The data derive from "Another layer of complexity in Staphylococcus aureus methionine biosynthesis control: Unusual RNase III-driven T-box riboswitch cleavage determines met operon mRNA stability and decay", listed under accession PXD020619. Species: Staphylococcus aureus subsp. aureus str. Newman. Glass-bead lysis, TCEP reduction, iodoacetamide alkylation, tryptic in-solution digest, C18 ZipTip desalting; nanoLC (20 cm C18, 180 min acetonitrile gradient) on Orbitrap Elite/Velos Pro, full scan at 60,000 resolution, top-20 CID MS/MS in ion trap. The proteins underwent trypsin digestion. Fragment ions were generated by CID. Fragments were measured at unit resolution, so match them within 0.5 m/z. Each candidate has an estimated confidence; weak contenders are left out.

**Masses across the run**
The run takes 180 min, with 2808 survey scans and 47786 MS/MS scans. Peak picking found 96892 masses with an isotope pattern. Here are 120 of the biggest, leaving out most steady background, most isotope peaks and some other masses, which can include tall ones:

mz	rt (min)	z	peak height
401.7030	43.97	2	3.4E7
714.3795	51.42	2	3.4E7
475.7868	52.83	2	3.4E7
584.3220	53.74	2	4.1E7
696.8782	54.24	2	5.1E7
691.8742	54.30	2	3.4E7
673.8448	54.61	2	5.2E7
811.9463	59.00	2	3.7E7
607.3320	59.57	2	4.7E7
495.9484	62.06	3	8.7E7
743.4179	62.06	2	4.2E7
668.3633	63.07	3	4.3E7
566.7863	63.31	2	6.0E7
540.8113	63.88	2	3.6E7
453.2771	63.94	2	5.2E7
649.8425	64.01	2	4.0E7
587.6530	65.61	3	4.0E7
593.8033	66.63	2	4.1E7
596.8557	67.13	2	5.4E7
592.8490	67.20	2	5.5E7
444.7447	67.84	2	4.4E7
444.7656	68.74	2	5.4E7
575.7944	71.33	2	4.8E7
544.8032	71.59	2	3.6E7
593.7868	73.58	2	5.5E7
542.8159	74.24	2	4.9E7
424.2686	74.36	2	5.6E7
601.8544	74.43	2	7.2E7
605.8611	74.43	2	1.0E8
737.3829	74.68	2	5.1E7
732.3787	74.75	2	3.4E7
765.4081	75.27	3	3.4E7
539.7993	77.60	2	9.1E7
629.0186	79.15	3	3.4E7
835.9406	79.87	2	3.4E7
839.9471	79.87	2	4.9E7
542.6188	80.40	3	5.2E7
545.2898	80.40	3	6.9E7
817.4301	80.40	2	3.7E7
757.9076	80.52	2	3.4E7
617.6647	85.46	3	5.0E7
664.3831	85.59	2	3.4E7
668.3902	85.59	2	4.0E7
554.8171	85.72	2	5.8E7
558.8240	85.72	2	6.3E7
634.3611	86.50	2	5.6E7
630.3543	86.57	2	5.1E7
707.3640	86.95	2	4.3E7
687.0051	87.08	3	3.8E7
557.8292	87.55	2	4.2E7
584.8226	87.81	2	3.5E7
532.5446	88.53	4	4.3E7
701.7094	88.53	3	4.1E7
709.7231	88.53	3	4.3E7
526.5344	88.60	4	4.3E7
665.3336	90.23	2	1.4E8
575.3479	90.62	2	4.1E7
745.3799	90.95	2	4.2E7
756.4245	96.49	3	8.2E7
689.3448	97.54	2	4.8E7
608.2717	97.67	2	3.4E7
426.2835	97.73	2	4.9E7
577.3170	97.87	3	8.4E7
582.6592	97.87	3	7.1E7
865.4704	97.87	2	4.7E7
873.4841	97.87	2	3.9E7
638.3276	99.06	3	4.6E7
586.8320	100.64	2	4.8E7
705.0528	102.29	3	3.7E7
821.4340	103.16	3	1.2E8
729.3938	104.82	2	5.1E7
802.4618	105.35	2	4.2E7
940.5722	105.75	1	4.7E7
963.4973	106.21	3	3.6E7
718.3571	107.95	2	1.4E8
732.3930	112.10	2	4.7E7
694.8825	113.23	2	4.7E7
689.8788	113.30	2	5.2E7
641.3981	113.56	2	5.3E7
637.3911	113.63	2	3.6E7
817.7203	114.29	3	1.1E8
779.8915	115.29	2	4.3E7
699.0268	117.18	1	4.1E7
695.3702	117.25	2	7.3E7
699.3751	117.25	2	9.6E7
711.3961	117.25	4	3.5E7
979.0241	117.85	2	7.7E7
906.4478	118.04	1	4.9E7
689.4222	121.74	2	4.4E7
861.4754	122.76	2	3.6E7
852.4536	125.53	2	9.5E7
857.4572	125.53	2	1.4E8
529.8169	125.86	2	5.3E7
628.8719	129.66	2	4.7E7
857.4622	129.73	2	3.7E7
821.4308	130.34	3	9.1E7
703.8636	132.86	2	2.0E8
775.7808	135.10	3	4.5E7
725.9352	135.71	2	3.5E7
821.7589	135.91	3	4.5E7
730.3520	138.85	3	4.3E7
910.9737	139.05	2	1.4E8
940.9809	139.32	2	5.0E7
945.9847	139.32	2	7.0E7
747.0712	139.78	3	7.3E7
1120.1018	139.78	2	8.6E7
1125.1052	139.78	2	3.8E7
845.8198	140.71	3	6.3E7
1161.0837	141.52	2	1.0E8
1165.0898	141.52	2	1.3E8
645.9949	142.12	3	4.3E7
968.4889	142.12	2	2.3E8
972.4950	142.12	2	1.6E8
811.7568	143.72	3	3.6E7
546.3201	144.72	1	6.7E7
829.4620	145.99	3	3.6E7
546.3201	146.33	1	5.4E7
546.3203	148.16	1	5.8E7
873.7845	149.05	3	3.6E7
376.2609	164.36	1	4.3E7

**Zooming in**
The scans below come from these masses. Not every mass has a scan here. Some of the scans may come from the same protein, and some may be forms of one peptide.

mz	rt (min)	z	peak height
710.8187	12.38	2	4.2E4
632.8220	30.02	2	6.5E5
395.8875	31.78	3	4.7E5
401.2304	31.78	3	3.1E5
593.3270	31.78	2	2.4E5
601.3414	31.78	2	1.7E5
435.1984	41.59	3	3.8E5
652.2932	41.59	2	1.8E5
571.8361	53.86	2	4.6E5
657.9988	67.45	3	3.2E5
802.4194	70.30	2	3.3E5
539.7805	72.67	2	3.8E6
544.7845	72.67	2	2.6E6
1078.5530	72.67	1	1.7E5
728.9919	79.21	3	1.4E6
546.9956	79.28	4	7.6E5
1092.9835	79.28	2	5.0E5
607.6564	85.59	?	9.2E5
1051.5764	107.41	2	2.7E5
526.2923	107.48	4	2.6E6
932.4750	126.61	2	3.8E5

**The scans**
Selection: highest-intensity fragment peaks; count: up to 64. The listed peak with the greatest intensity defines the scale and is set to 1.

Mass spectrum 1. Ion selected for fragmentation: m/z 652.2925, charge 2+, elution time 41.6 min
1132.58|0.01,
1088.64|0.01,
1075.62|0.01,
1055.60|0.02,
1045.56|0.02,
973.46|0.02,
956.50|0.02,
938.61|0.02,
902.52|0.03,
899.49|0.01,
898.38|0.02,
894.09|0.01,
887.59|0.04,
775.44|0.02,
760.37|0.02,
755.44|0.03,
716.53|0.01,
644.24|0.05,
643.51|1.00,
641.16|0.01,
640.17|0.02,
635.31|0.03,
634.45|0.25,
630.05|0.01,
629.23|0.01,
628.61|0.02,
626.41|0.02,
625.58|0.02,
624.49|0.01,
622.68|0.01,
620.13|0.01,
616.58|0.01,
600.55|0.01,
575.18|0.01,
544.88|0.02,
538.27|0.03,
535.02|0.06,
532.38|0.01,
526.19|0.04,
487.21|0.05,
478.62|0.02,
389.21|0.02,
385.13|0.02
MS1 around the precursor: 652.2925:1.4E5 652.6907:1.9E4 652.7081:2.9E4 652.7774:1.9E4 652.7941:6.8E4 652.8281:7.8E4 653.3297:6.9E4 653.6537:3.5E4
Fragment ions: y8++ (487.21), y4 (526.19), prec-H2O++ (643.51), y6 (755.44), y7 (902.52), b9-NH3 (1045.56)
Hits: {"QSDAFNDHFSK[Label:13C(6)15N(2)]": "almost certain"}
Protein: Signal transduction protein TRAP (traP, Q7A2Q4)

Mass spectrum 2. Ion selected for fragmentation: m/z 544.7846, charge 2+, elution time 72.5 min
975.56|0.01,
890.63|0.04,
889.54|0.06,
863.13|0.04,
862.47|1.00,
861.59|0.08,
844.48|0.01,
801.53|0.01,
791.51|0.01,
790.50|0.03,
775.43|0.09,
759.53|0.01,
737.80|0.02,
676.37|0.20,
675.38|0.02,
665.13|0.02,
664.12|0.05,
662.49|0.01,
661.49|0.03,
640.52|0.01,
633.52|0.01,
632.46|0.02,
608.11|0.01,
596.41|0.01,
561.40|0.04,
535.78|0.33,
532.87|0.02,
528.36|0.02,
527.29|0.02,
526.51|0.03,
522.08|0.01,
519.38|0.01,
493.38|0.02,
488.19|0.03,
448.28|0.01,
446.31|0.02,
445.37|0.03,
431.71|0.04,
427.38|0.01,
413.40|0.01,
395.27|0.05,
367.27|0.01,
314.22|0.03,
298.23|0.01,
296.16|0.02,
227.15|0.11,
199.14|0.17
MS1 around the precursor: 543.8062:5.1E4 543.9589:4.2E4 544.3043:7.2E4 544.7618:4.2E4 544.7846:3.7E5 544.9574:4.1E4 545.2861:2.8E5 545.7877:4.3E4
Fragment ions: a2 (199.14), b2 (227.15), b3-H2O (296.16), b4-H2O (395.27), y7++ (431.71), b5 (528.36), prec-H2O++ (535.78), y4 (561.40), y5 (676.37), y6 (775.43), y7 (862.47)
Hits: {"LISVDDNFR[Label:13C(6)15N(4)]": "almost certain"}
Protein: Signal transduction protein TRAP (traP, Q7A2Q4)

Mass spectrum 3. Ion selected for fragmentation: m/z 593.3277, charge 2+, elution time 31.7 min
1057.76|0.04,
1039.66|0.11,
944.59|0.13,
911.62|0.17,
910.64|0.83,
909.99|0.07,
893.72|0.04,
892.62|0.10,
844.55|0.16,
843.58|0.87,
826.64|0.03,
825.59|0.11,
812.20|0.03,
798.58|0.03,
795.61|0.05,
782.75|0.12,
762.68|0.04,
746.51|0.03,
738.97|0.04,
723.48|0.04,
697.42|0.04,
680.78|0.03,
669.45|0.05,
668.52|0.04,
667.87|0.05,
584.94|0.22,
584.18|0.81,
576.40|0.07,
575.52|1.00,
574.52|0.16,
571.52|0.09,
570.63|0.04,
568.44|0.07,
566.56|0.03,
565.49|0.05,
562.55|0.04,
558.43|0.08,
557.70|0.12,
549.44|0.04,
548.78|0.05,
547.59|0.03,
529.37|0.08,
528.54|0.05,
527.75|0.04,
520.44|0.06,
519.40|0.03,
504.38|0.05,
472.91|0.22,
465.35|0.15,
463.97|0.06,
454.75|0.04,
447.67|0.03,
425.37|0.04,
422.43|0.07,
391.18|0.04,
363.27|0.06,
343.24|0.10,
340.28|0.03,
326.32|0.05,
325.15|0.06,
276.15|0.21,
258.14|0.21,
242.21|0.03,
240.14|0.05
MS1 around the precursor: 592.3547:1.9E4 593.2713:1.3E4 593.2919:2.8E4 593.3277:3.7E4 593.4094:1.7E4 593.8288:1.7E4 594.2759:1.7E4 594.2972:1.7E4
Fragment ions: b3 (242.21), y2-H2O (258.14), y2 (276.15), b4 (343.24), y3 (391.18), y8++ (472.91), y4 (504.38), y9++ (529.37), prec-H2O++ (584.18), y6 (746.51), b8 (795.61), y7-H2O (825.59), y7-H2O isotope (826.64), y7 (843.58), y7 isotope (844.55), b9-H2O (892.62), b9-H2O isotope (893.72), b9 (910.64), b9 isotope (911.62), y8 (944.59), b10 (1039.66), y9 (1057.76)
Hits: {"AGLTPNKLDEK": "almost certain"}
Protein: Uncharacterized protein (NWMN_0651, A0A0H3K7G8)

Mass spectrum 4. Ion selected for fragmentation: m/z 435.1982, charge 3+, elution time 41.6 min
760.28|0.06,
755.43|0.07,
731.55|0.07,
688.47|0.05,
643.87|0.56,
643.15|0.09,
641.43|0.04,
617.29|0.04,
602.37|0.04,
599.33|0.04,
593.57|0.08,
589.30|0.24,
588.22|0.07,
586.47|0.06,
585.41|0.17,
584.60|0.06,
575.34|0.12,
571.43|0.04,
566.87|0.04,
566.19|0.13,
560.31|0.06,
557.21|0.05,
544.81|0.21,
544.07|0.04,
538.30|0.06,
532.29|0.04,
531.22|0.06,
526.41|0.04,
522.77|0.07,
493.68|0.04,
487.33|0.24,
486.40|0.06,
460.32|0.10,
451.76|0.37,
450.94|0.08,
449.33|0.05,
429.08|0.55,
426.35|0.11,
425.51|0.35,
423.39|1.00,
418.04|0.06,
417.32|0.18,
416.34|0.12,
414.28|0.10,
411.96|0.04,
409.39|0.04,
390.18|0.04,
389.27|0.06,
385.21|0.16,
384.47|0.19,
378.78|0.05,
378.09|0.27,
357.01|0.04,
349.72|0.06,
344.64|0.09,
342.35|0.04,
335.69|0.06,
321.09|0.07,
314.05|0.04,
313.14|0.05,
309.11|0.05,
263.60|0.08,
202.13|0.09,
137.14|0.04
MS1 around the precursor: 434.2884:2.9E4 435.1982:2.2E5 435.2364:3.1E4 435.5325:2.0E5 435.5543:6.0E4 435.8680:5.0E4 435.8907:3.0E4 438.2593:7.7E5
Same neutral mass as scan 1, in a different charge state and at about the same time. Recurring here: that scan's y4, y6 and y8++.
Fragment ions: y4++ (263.60), y6++ (378.09), b4-NH3 (385.21), y3 (389.27), prec-H2O+++ (429.08), y7++ (451.76), y8++ (487.33), y4 (526.41), y9++ (544.81), b10-H2O++ (566.19), b10++ (575.34), y10++ (588.22), y5 (641.43), y6 (755.43)
Hits: {"QSDAFNDHFSK[Label:13C(6)15N(2)]": "almost certain"}
Protein: Signal transduction protein TRAP (traP, Q7A2Q4)

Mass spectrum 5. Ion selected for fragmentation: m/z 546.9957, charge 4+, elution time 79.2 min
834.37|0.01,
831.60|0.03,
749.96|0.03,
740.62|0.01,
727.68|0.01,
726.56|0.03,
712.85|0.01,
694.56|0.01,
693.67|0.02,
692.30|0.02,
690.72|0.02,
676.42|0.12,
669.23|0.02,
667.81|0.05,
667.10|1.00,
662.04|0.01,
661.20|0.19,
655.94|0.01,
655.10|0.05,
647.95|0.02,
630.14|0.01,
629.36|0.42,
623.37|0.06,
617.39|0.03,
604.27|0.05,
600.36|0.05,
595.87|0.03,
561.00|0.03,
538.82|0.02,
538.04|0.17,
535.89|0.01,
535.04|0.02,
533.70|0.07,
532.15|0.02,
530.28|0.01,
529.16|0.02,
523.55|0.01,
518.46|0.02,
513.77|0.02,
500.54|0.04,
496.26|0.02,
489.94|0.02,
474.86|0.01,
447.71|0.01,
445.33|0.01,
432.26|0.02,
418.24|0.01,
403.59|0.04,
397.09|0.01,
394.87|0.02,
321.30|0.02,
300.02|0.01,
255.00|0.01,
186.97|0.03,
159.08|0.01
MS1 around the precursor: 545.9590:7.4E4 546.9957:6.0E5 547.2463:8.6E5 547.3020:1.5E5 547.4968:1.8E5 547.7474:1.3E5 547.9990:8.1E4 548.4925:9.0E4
Fragment ions: b2 (186.97), y9++ (561.00), y10++ (604.27), y16+++ (629.36), y11++ (647.95), y17-H2O+++ (661.20), y17+++ (667.10), y12++ (676.42), y13++ (749.96), y14++ (831.60)
Hits: {"DALSHYFGSSGQHSSYFER[Label:13C(6)15N(4)]": "almost certain"}
Protein: Signal transduction protein TRAP (traP, Q7A2Q4)

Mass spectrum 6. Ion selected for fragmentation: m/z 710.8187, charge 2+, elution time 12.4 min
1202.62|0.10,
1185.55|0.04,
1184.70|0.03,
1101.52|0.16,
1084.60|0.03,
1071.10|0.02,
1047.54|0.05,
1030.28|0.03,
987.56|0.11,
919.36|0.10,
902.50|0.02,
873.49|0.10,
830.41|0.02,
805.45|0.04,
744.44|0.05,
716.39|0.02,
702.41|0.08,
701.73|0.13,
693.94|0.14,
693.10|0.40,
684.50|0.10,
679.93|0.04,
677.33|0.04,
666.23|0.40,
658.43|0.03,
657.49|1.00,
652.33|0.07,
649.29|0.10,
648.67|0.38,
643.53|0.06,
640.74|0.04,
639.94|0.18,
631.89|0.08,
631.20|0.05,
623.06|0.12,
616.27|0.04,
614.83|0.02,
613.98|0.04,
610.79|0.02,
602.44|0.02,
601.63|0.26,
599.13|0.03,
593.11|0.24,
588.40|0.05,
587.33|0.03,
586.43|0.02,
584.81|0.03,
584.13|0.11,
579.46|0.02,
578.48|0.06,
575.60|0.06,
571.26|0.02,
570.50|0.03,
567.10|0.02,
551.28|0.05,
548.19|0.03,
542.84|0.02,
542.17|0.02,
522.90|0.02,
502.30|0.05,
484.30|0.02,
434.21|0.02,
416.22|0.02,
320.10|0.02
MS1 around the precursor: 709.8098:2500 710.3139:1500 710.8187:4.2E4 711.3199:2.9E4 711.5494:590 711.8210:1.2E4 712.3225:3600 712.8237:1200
Fragment ions: y3 (320.10), y4 (434.21), b5-H2O (484.30), b5 (502.30), y5 (548.19), b6 (616.27), y11-H2O++ (623.06), y11++ (631.89), b12-H2O++ (657.49), b12++ (666.23), y6 (677.33), prec-H2O++ (701.73), b7 (744.44), y7 (805.45), b8 (873.49), y8 (919.36), b9 (987.56), y9 (1047.54), b10-NH3 (1084.60), b10 (1101.52), b11-H2O (1184.70), b11-NH3 (1185.55), b11 (1202.62)
Hits: {"SASQQNKENNTEA": "almost certain"}
Protein: Uncharacterized protein (NWMN_0651, A0A0H3K7G8)

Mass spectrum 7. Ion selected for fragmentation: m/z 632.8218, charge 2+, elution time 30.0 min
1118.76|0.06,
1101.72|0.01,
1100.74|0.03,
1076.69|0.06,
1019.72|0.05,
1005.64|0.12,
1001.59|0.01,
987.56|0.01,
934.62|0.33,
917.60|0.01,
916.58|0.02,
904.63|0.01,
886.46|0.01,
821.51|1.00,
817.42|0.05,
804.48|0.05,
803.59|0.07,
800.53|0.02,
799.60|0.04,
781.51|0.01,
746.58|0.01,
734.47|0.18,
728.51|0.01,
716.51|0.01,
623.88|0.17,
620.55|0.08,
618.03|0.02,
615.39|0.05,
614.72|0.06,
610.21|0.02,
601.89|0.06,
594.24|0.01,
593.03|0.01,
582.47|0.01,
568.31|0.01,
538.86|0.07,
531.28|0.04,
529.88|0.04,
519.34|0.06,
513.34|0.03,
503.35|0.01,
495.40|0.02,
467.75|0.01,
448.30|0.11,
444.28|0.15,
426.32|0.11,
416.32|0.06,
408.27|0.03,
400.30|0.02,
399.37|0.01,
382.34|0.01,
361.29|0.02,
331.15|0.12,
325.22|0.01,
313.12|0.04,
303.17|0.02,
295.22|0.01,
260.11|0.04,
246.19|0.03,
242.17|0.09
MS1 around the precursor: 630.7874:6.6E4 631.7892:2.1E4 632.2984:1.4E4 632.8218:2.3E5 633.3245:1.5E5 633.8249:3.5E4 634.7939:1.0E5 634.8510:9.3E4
Fragment ions: b3-H2O (242.17), y2 (246.19), b3 (260.11), b4-H2O (313.12), b4 (331.15), y3 (361.29), a5 (416.32), b5-H2O (426.32), b5 (444.28), y4 (448.30), b6-H2O (513.34), y5 (519.34), b6 (531.28), y11++ (538.86), y6 (620.55), prec-H2O++ (623.88), y7 (734.47), b9-H2O (799.60), y8-H2O (803.59), b9 (817.42), y8 (821.51), y9-H2O (916.58), y9 (934.62), y10 (1005.64), b11 (1019.72), y11 (1076.69), b12-H2O (1100.74), b12 (1118.76)
Hits: {"TSAAISNTASDVK": "almost certain"}
Protein: Uncharacterized protein (NWMN_0651, A0A0H3K7G8)

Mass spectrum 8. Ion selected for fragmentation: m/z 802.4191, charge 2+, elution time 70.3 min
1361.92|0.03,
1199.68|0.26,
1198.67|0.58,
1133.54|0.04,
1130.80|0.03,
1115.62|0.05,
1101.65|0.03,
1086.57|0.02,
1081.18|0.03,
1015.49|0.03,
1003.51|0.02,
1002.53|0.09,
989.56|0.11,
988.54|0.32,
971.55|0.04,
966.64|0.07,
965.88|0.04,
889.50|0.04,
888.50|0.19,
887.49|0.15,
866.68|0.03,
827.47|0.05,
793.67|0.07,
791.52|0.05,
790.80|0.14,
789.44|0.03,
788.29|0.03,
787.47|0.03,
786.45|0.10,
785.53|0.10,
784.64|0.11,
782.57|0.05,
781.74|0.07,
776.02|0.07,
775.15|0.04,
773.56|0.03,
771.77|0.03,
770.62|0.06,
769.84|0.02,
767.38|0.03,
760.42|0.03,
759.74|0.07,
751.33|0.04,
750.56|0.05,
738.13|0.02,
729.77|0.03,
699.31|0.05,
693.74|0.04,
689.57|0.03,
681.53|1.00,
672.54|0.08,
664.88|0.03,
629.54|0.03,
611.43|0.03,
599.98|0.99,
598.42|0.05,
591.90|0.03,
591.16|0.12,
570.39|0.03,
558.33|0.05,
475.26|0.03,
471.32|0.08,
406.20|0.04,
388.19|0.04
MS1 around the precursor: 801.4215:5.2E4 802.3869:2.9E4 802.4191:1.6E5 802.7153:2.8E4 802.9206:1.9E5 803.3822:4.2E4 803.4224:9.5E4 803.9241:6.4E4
Fragment ions: b3-H2O (388.19), b3 (406.20), y4 (471.32), a4 (475.26), y5 (558.33), b5-H2O (598.42), y11++ (599.98), y6 or y12-H2O++ (672.54), y12++ (681.53), b6-H2O (699.31), y7 (786.45), y7 isotope (787.47), y8 (887.49), y9-NH3 (971.55), y9 (988.54), y9 isotope (989.56), y10 (1101.65), b10-H2O (1115.62), b10 (1133.54), y11 (1198.67), y11 isotope (1199.68)
Hits: {"EIYPITTNNSPNLK": "almost certain"}
Protein: Staphylococcal tandem lipoprotein (lpl9nm, A0A0H3K710)

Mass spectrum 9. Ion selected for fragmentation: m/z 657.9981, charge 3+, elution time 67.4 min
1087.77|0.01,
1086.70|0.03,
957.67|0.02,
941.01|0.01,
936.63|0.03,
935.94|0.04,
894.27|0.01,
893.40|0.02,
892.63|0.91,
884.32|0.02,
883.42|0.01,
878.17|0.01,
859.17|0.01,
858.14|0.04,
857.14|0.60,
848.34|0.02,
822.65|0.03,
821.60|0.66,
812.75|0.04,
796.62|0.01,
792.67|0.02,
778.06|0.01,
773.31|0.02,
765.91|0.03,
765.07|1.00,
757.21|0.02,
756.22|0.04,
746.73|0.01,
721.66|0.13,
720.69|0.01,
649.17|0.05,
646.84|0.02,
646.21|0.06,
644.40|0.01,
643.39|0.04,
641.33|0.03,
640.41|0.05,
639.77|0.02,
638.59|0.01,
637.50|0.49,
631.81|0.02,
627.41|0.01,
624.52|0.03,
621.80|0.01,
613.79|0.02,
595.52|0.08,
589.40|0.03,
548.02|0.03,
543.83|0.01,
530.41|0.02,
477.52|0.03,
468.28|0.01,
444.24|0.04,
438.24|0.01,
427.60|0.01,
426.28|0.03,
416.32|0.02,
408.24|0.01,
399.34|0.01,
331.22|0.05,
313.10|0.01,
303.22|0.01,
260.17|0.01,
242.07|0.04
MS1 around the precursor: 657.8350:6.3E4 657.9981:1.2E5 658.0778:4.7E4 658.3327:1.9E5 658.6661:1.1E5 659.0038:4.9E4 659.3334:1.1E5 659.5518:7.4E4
Against scan 7, this peptide measures about 707.34 Da heavier. The peaks in common include that scan's b4 and b5. Shifted by that mass, divided by the ion's charge: that scan's y11++ to 892.63 (y17++ here).
Fragment ions: b3-H2O (242.07), b4 (331.22), b5 (444.24), y8++ (477.52), y5 (589.40), y17+++ (595.52), y18+++ (624.52), y13++ (721.66), y14++ (765.07), y15++ (821.60), y16++ (857.14), y17++ (892.63), y18++ (935.94)
Hits: {"TSAAISNTASDVK[Label:13C(6)15N(2)]EYVGDK[Label:13C(6)15N(2)]": "almost certain"}
Protein: Uncharacterized protein (NWMN_0651, A0A0H3K7G8)

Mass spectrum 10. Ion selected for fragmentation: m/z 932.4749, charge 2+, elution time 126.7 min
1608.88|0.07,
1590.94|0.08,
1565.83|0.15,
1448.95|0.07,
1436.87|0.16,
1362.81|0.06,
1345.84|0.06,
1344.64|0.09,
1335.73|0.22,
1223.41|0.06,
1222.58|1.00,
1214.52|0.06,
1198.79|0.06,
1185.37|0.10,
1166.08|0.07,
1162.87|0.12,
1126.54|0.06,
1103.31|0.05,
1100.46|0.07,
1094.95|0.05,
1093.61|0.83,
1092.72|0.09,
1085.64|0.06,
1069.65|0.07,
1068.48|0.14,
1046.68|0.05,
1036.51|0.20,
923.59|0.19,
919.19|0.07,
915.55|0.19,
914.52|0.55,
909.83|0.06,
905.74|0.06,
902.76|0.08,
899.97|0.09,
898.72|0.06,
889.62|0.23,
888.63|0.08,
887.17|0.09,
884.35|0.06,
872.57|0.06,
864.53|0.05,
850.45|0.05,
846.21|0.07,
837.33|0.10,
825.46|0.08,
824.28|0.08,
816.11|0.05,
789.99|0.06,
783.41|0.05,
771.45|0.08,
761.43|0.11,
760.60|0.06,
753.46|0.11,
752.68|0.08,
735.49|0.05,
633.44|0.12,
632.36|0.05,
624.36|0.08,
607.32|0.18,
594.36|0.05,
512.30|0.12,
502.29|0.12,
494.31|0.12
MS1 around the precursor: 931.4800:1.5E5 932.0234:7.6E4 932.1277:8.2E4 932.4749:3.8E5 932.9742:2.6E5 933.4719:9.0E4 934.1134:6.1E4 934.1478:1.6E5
Fragment ions: y4 (502.29), b5-NH3 (512.30), b6-H2O (624.36), y5 (633.44), b7-H2O (753.46), y6 (761.43), b7 (771.45), y13++ (783.41), y7-NH3 (872.57), y7 (889.62), prec-H2O++ (923.59), y8 (1036.51), b10-H2O (1085.64), y9 (1093.61), b11-NH3 (1214.52), y10 (1222.58), y10 isotope (1223.41), y11 (1335.73), b12-H2O (1344.64), b12 (1362.81), y12 (1436.87), y13 (1565.83), b14-H2O (1590.94), b14 (1608.88)
Hits: {"QGIETIEGFQQMFVTK[Label:13C(6)15N(2)]": "almost certain"}
Protein: Heme oxygenase (staphylobilin-producing) 2 (isdI, A6QDF1)

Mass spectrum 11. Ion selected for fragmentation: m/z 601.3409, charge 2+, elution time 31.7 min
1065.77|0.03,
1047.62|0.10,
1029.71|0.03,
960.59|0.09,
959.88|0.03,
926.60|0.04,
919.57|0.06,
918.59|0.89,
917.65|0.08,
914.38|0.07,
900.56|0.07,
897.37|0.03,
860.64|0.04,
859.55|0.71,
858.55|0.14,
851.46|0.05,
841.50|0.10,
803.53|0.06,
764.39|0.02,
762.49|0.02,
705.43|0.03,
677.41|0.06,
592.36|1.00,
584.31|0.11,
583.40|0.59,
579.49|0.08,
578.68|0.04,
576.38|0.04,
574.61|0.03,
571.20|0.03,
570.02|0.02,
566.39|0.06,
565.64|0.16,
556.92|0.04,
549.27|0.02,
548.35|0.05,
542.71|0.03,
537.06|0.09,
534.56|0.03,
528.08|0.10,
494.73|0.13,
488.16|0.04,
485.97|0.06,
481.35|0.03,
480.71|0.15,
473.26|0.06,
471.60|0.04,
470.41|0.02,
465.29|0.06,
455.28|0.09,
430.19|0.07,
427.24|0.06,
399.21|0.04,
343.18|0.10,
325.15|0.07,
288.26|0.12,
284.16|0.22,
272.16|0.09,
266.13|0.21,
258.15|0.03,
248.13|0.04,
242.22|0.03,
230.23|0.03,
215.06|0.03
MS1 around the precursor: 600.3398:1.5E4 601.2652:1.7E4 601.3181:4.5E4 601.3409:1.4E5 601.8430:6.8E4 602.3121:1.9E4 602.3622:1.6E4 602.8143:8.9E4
Against scan 3, the neutral mass is about 16.03 Da heavier. Shared peaks include scan 3's b3 and b4. Shifted by that mass, divided by the ion's charge: scan 3's y6 to 762.49, y7 to 859.55, y8 to 960.59, y8++ to 480.71.
Fragment ions: b3 (242.22), y2-H2O (266.13), y2 (284.16), b4-H2O (325.15), b4 (343.18), y3 (399.21), y8++ (480.71), prec-H2O++ (592.36), y6 (762.49), b8 (803.53), y7-H2O (841.50), y7 (859.55), y7 isotope (860.64), b9-H2O (900.56), b9 (918.59), b9 isotope (919.57), y8 (960.59), b10 (1047.62)
Hits: {"AGLTPNK[Label:13C(6)15N(2)]LDEK[Label:13C(6)15N(2)]": "almost certain"}
Protein: Uncharacterized protein (NWMN_0651, A0A0H3K7G8)

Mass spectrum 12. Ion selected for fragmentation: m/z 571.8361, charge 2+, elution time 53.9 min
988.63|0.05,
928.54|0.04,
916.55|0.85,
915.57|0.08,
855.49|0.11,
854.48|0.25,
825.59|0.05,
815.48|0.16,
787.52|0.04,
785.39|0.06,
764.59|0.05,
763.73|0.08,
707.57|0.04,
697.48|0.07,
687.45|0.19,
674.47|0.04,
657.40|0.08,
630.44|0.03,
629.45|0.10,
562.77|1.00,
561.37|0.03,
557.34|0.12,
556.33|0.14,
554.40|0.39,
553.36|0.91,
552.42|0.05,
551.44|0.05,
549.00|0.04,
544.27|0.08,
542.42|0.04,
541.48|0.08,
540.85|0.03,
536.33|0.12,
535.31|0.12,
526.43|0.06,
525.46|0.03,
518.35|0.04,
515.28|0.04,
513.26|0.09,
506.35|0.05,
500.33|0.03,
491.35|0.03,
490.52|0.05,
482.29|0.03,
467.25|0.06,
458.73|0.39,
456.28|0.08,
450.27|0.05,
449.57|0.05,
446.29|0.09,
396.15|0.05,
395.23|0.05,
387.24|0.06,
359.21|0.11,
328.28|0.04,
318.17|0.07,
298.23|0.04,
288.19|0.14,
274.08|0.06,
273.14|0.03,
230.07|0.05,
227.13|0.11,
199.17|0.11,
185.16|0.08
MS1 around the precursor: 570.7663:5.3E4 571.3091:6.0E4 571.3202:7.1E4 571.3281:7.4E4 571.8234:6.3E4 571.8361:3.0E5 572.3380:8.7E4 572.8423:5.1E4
Fragment ions: a2 (199.17), b2 (227.13), y2 (318.17), b3 (328.28), y3 (446.29), b4 (456.28), y7++ (458.73), y8++ (515.28), b5-H2O (551.44), b5-NH3 (552.42), y4-H2O (556.33), prec-H2O++ (562.77), y5 (687.45), b6 (697.48), y6 (815.48), b7 (825.59), y7 (916.55), b8 (988.63)
Hits: {"LITQIQQYK[Label:13C(6)15N(2)]": "almost certain"}
Protein: Teichoic acid D-alanine hydrolase (fmtA, O50608)

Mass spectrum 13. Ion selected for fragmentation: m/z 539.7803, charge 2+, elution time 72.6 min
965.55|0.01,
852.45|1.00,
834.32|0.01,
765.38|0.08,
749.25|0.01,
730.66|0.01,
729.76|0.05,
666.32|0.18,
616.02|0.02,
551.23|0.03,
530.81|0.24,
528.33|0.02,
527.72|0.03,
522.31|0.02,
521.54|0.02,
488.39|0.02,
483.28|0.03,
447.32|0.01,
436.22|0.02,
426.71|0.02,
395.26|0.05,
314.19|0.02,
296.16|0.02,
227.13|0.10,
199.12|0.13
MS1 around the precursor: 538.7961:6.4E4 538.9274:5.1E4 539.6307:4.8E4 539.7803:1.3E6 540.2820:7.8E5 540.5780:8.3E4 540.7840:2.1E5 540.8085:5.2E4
Relative to scan 2, this peptide measures about 10.01 Da lighter. Shared peaks include that scan's b2 and b5. Moved by the same mass, divided by the ion's charge: that scan's y4 to 551.23, y5 to 666.32, y6 to 765.38, y7 to 852.45, y7++ to 426.71.
Fragment ions: a2 (199.12), b2 (227.13), b3 (314.19), b4-H2O (395.26), y7++ (426.71), y3 (436.22), y8++ (483.28), b5 (528.33), prec-H2O++ (530.81), y4 (551.23), y5 (666.32), y6 (765.38), y7 (852.45)
Hits: {"LISVDDNFR": "almost certain"}
Protein: Signal transduction protein TRAP (traP, Q7A2Q4)

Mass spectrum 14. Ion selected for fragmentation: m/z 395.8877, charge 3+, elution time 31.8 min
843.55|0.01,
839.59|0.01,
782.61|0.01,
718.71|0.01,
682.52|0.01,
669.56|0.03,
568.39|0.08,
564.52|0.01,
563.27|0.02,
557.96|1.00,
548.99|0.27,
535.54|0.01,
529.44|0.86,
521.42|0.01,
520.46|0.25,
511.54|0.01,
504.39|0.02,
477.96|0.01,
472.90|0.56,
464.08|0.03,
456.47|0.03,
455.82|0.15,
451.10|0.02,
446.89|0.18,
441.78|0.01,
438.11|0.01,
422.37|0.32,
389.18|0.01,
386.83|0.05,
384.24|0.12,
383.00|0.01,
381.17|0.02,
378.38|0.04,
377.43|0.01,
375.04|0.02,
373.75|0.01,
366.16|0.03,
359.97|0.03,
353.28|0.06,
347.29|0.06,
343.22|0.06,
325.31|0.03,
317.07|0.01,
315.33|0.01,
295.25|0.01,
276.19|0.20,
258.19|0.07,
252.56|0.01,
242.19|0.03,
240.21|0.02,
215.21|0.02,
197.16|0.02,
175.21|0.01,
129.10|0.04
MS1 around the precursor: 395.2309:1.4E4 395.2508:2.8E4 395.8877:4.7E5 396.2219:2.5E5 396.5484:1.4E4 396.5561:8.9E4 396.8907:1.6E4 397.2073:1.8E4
The same neutral mass as scan 3, at another charge and at about the same time. The peaks in common include that scan's b3, b4, y2, y4, y8++ and y9++.
Fragment ions: b3 (242.19), y2-H2O (258.19), y2 (276.19), b4-H2O (325.31), b4 (343.22), y9+++ (353.28), y7++ (422.37), b9-H2O++ (446.89), b9++ (455.82), y8++ (472.90), y4 (504.39), b10++ or y9-H2O++ (520.46), y9++ (529.44), y10-H2O++ (548.99), y10++ (557.96)
Hits: {"AGLTPNKLDEK": "almost certain"}
Protein: Uncharacterized protein (NWMN_0651, A0A0H3K7G8)

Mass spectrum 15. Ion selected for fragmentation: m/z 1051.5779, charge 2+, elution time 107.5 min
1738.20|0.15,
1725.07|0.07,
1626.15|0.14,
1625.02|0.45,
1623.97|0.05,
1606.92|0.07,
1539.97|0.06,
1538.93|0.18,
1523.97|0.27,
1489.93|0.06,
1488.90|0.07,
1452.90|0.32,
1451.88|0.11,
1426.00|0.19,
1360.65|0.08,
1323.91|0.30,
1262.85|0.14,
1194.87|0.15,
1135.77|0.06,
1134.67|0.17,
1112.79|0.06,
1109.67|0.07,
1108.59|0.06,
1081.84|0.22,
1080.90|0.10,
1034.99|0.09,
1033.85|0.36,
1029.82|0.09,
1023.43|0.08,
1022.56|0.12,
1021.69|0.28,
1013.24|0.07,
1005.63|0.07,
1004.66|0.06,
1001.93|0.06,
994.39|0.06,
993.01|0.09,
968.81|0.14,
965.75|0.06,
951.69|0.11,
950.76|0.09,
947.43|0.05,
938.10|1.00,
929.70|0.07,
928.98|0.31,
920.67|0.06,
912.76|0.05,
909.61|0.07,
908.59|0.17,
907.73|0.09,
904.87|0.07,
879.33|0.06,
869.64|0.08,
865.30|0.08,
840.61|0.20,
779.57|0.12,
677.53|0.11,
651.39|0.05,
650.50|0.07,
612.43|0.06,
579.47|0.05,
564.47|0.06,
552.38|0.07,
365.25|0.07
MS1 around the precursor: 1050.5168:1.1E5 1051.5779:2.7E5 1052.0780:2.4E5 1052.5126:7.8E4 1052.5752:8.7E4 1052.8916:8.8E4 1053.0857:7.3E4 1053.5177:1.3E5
Fragment ions: b3 (365.25), y5 (564.47), b5 (579.47), b6 (650.50), y6 (677.53), b7 (779.57), y7 (840.61), y15++ (869.64), b8 (908.59), b8 isotope (909.61), y16++ (938.10), y8-H2O (950.76), y8-NH3 (951.69), y8 (968.81), b9-NH3 (1004.66), b9 (1021.69), b9 isotope (1022.56), y9 (1081.84), b10 (1134.67), b10 isotope (1135.77), y10 (1194.87), b11 (1262.85), y11 (1323.91), b12 (1426.00), y12 (1452.90), y13 (1523.97), b13 (1538.93), b13 isotope (1539.97), y14-H2O (1606.92), y14 (1625.02), y14 isotope (1626.15), y15 (1738.20)
Hits: {"VQHLTAEEIIQYISDAK[Label:13C(6)15N(2)]K[Label:13C(6)15N(2)]": "almost certain"}
Protein: 2,3,4,5-tetrahydropyridine-2,6-dicarboxylate N-acetyltransferase (dapH, Q9EZ10)

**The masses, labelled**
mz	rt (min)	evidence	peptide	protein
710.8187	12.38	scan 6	SASQQNKENNTEA	Uncharacterized protein (A0A0H3K7G8)
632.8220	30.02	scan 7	TSAAISNTASDVK	Uncharacterized protein (A0A0H3K7G8)
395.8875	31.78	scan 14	AGLTPNKLDEK	Uncharacterized protein (A0A0H3K7G8)
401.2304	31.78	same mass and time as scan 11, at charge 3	AGLTPNK[Label:13C(6)15N(2)]LDEK[Label:13C(6)15N(2)]	Uncharacterized protein (A0A0H3K7G8)
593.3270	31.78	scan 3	AGLTPNKLDEK	Uncharacterized protein (A0A0H3K7G8)
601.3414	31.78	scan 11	AGLTPNK[Label:13C(6)15N(2)]LDEK[Label:13C(6)15N(2)]	Uncharacterized protein (A0A0H3K7G8)
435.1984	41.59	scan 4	QSDAFNDHFSK[Label:13C(6)15N(2)]	traP
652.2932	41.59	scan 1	QSDAFNDHFSK[Label:13C(6)15N(2)]	traP
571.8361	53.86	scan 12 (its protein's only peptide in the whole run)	LITQIQQYK[Label:13C(6)15N(2)]	fmtA (rests on one peptide)
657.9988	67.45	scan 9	TSAAISNTASDVK[Label:13C(6)15N(2)]EYVGDK[Label:13C(6)15N(2)]	Uncharacterized protein (A0A0H3K7G8)
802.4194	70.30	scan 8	EIYPITTNNSPNLK	lpl9nm
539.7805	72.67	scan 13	LISVDDNFR	traP
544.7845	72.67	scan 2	LISVDDNFR[Label:13C(6)15N(4)]	traP
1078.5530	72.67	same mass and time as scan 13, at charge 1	LISVDDNFR	traP
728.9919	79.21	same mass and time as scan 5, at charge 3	DALSHYFGSSGQHSSYFER[Label:13C(6)15N(4)]	traP
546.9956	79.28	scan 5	DALSHYFGSSGQHSSYFER[Label:13C(6)15N(4)]	traP
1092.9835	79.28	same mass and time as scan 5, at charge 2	DALSHYFGSSGQHSSYFER[Label:13C(6)15N(4)]	traP
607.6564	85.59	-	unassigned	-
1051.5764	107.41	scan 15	VQHLTAEEIIQYISDAK[Label:13C(6)15N(2)]K[Label:13C(6)15N(2)]	dapH
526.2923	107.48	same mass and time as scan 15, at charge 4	VQHLTAEEIIQYISDAK[Label:13C(6)15N(2)]K[Label:13C(6)15N(2)]	dapH
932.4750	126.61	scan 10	QGIETIEGFQQMFVTK[Label:13C(6)15N(2)]	isdI

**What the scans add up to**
- Scans 1, 2, 4, 5 and 13: 3 peptides of Signal transduction protein TRAP (traP, Q7A2Q4). These scans cover residues 87-95 and 131-160 of its 167 residues.
- Scans 3, 6, 7, 9, 11 and 14: 4 peptides of Uncharacterized protein (NWMN_0651, A0A0H3K7G8). These scans cover residues 48-66, 146-156 and 215-227 of its 227 residues.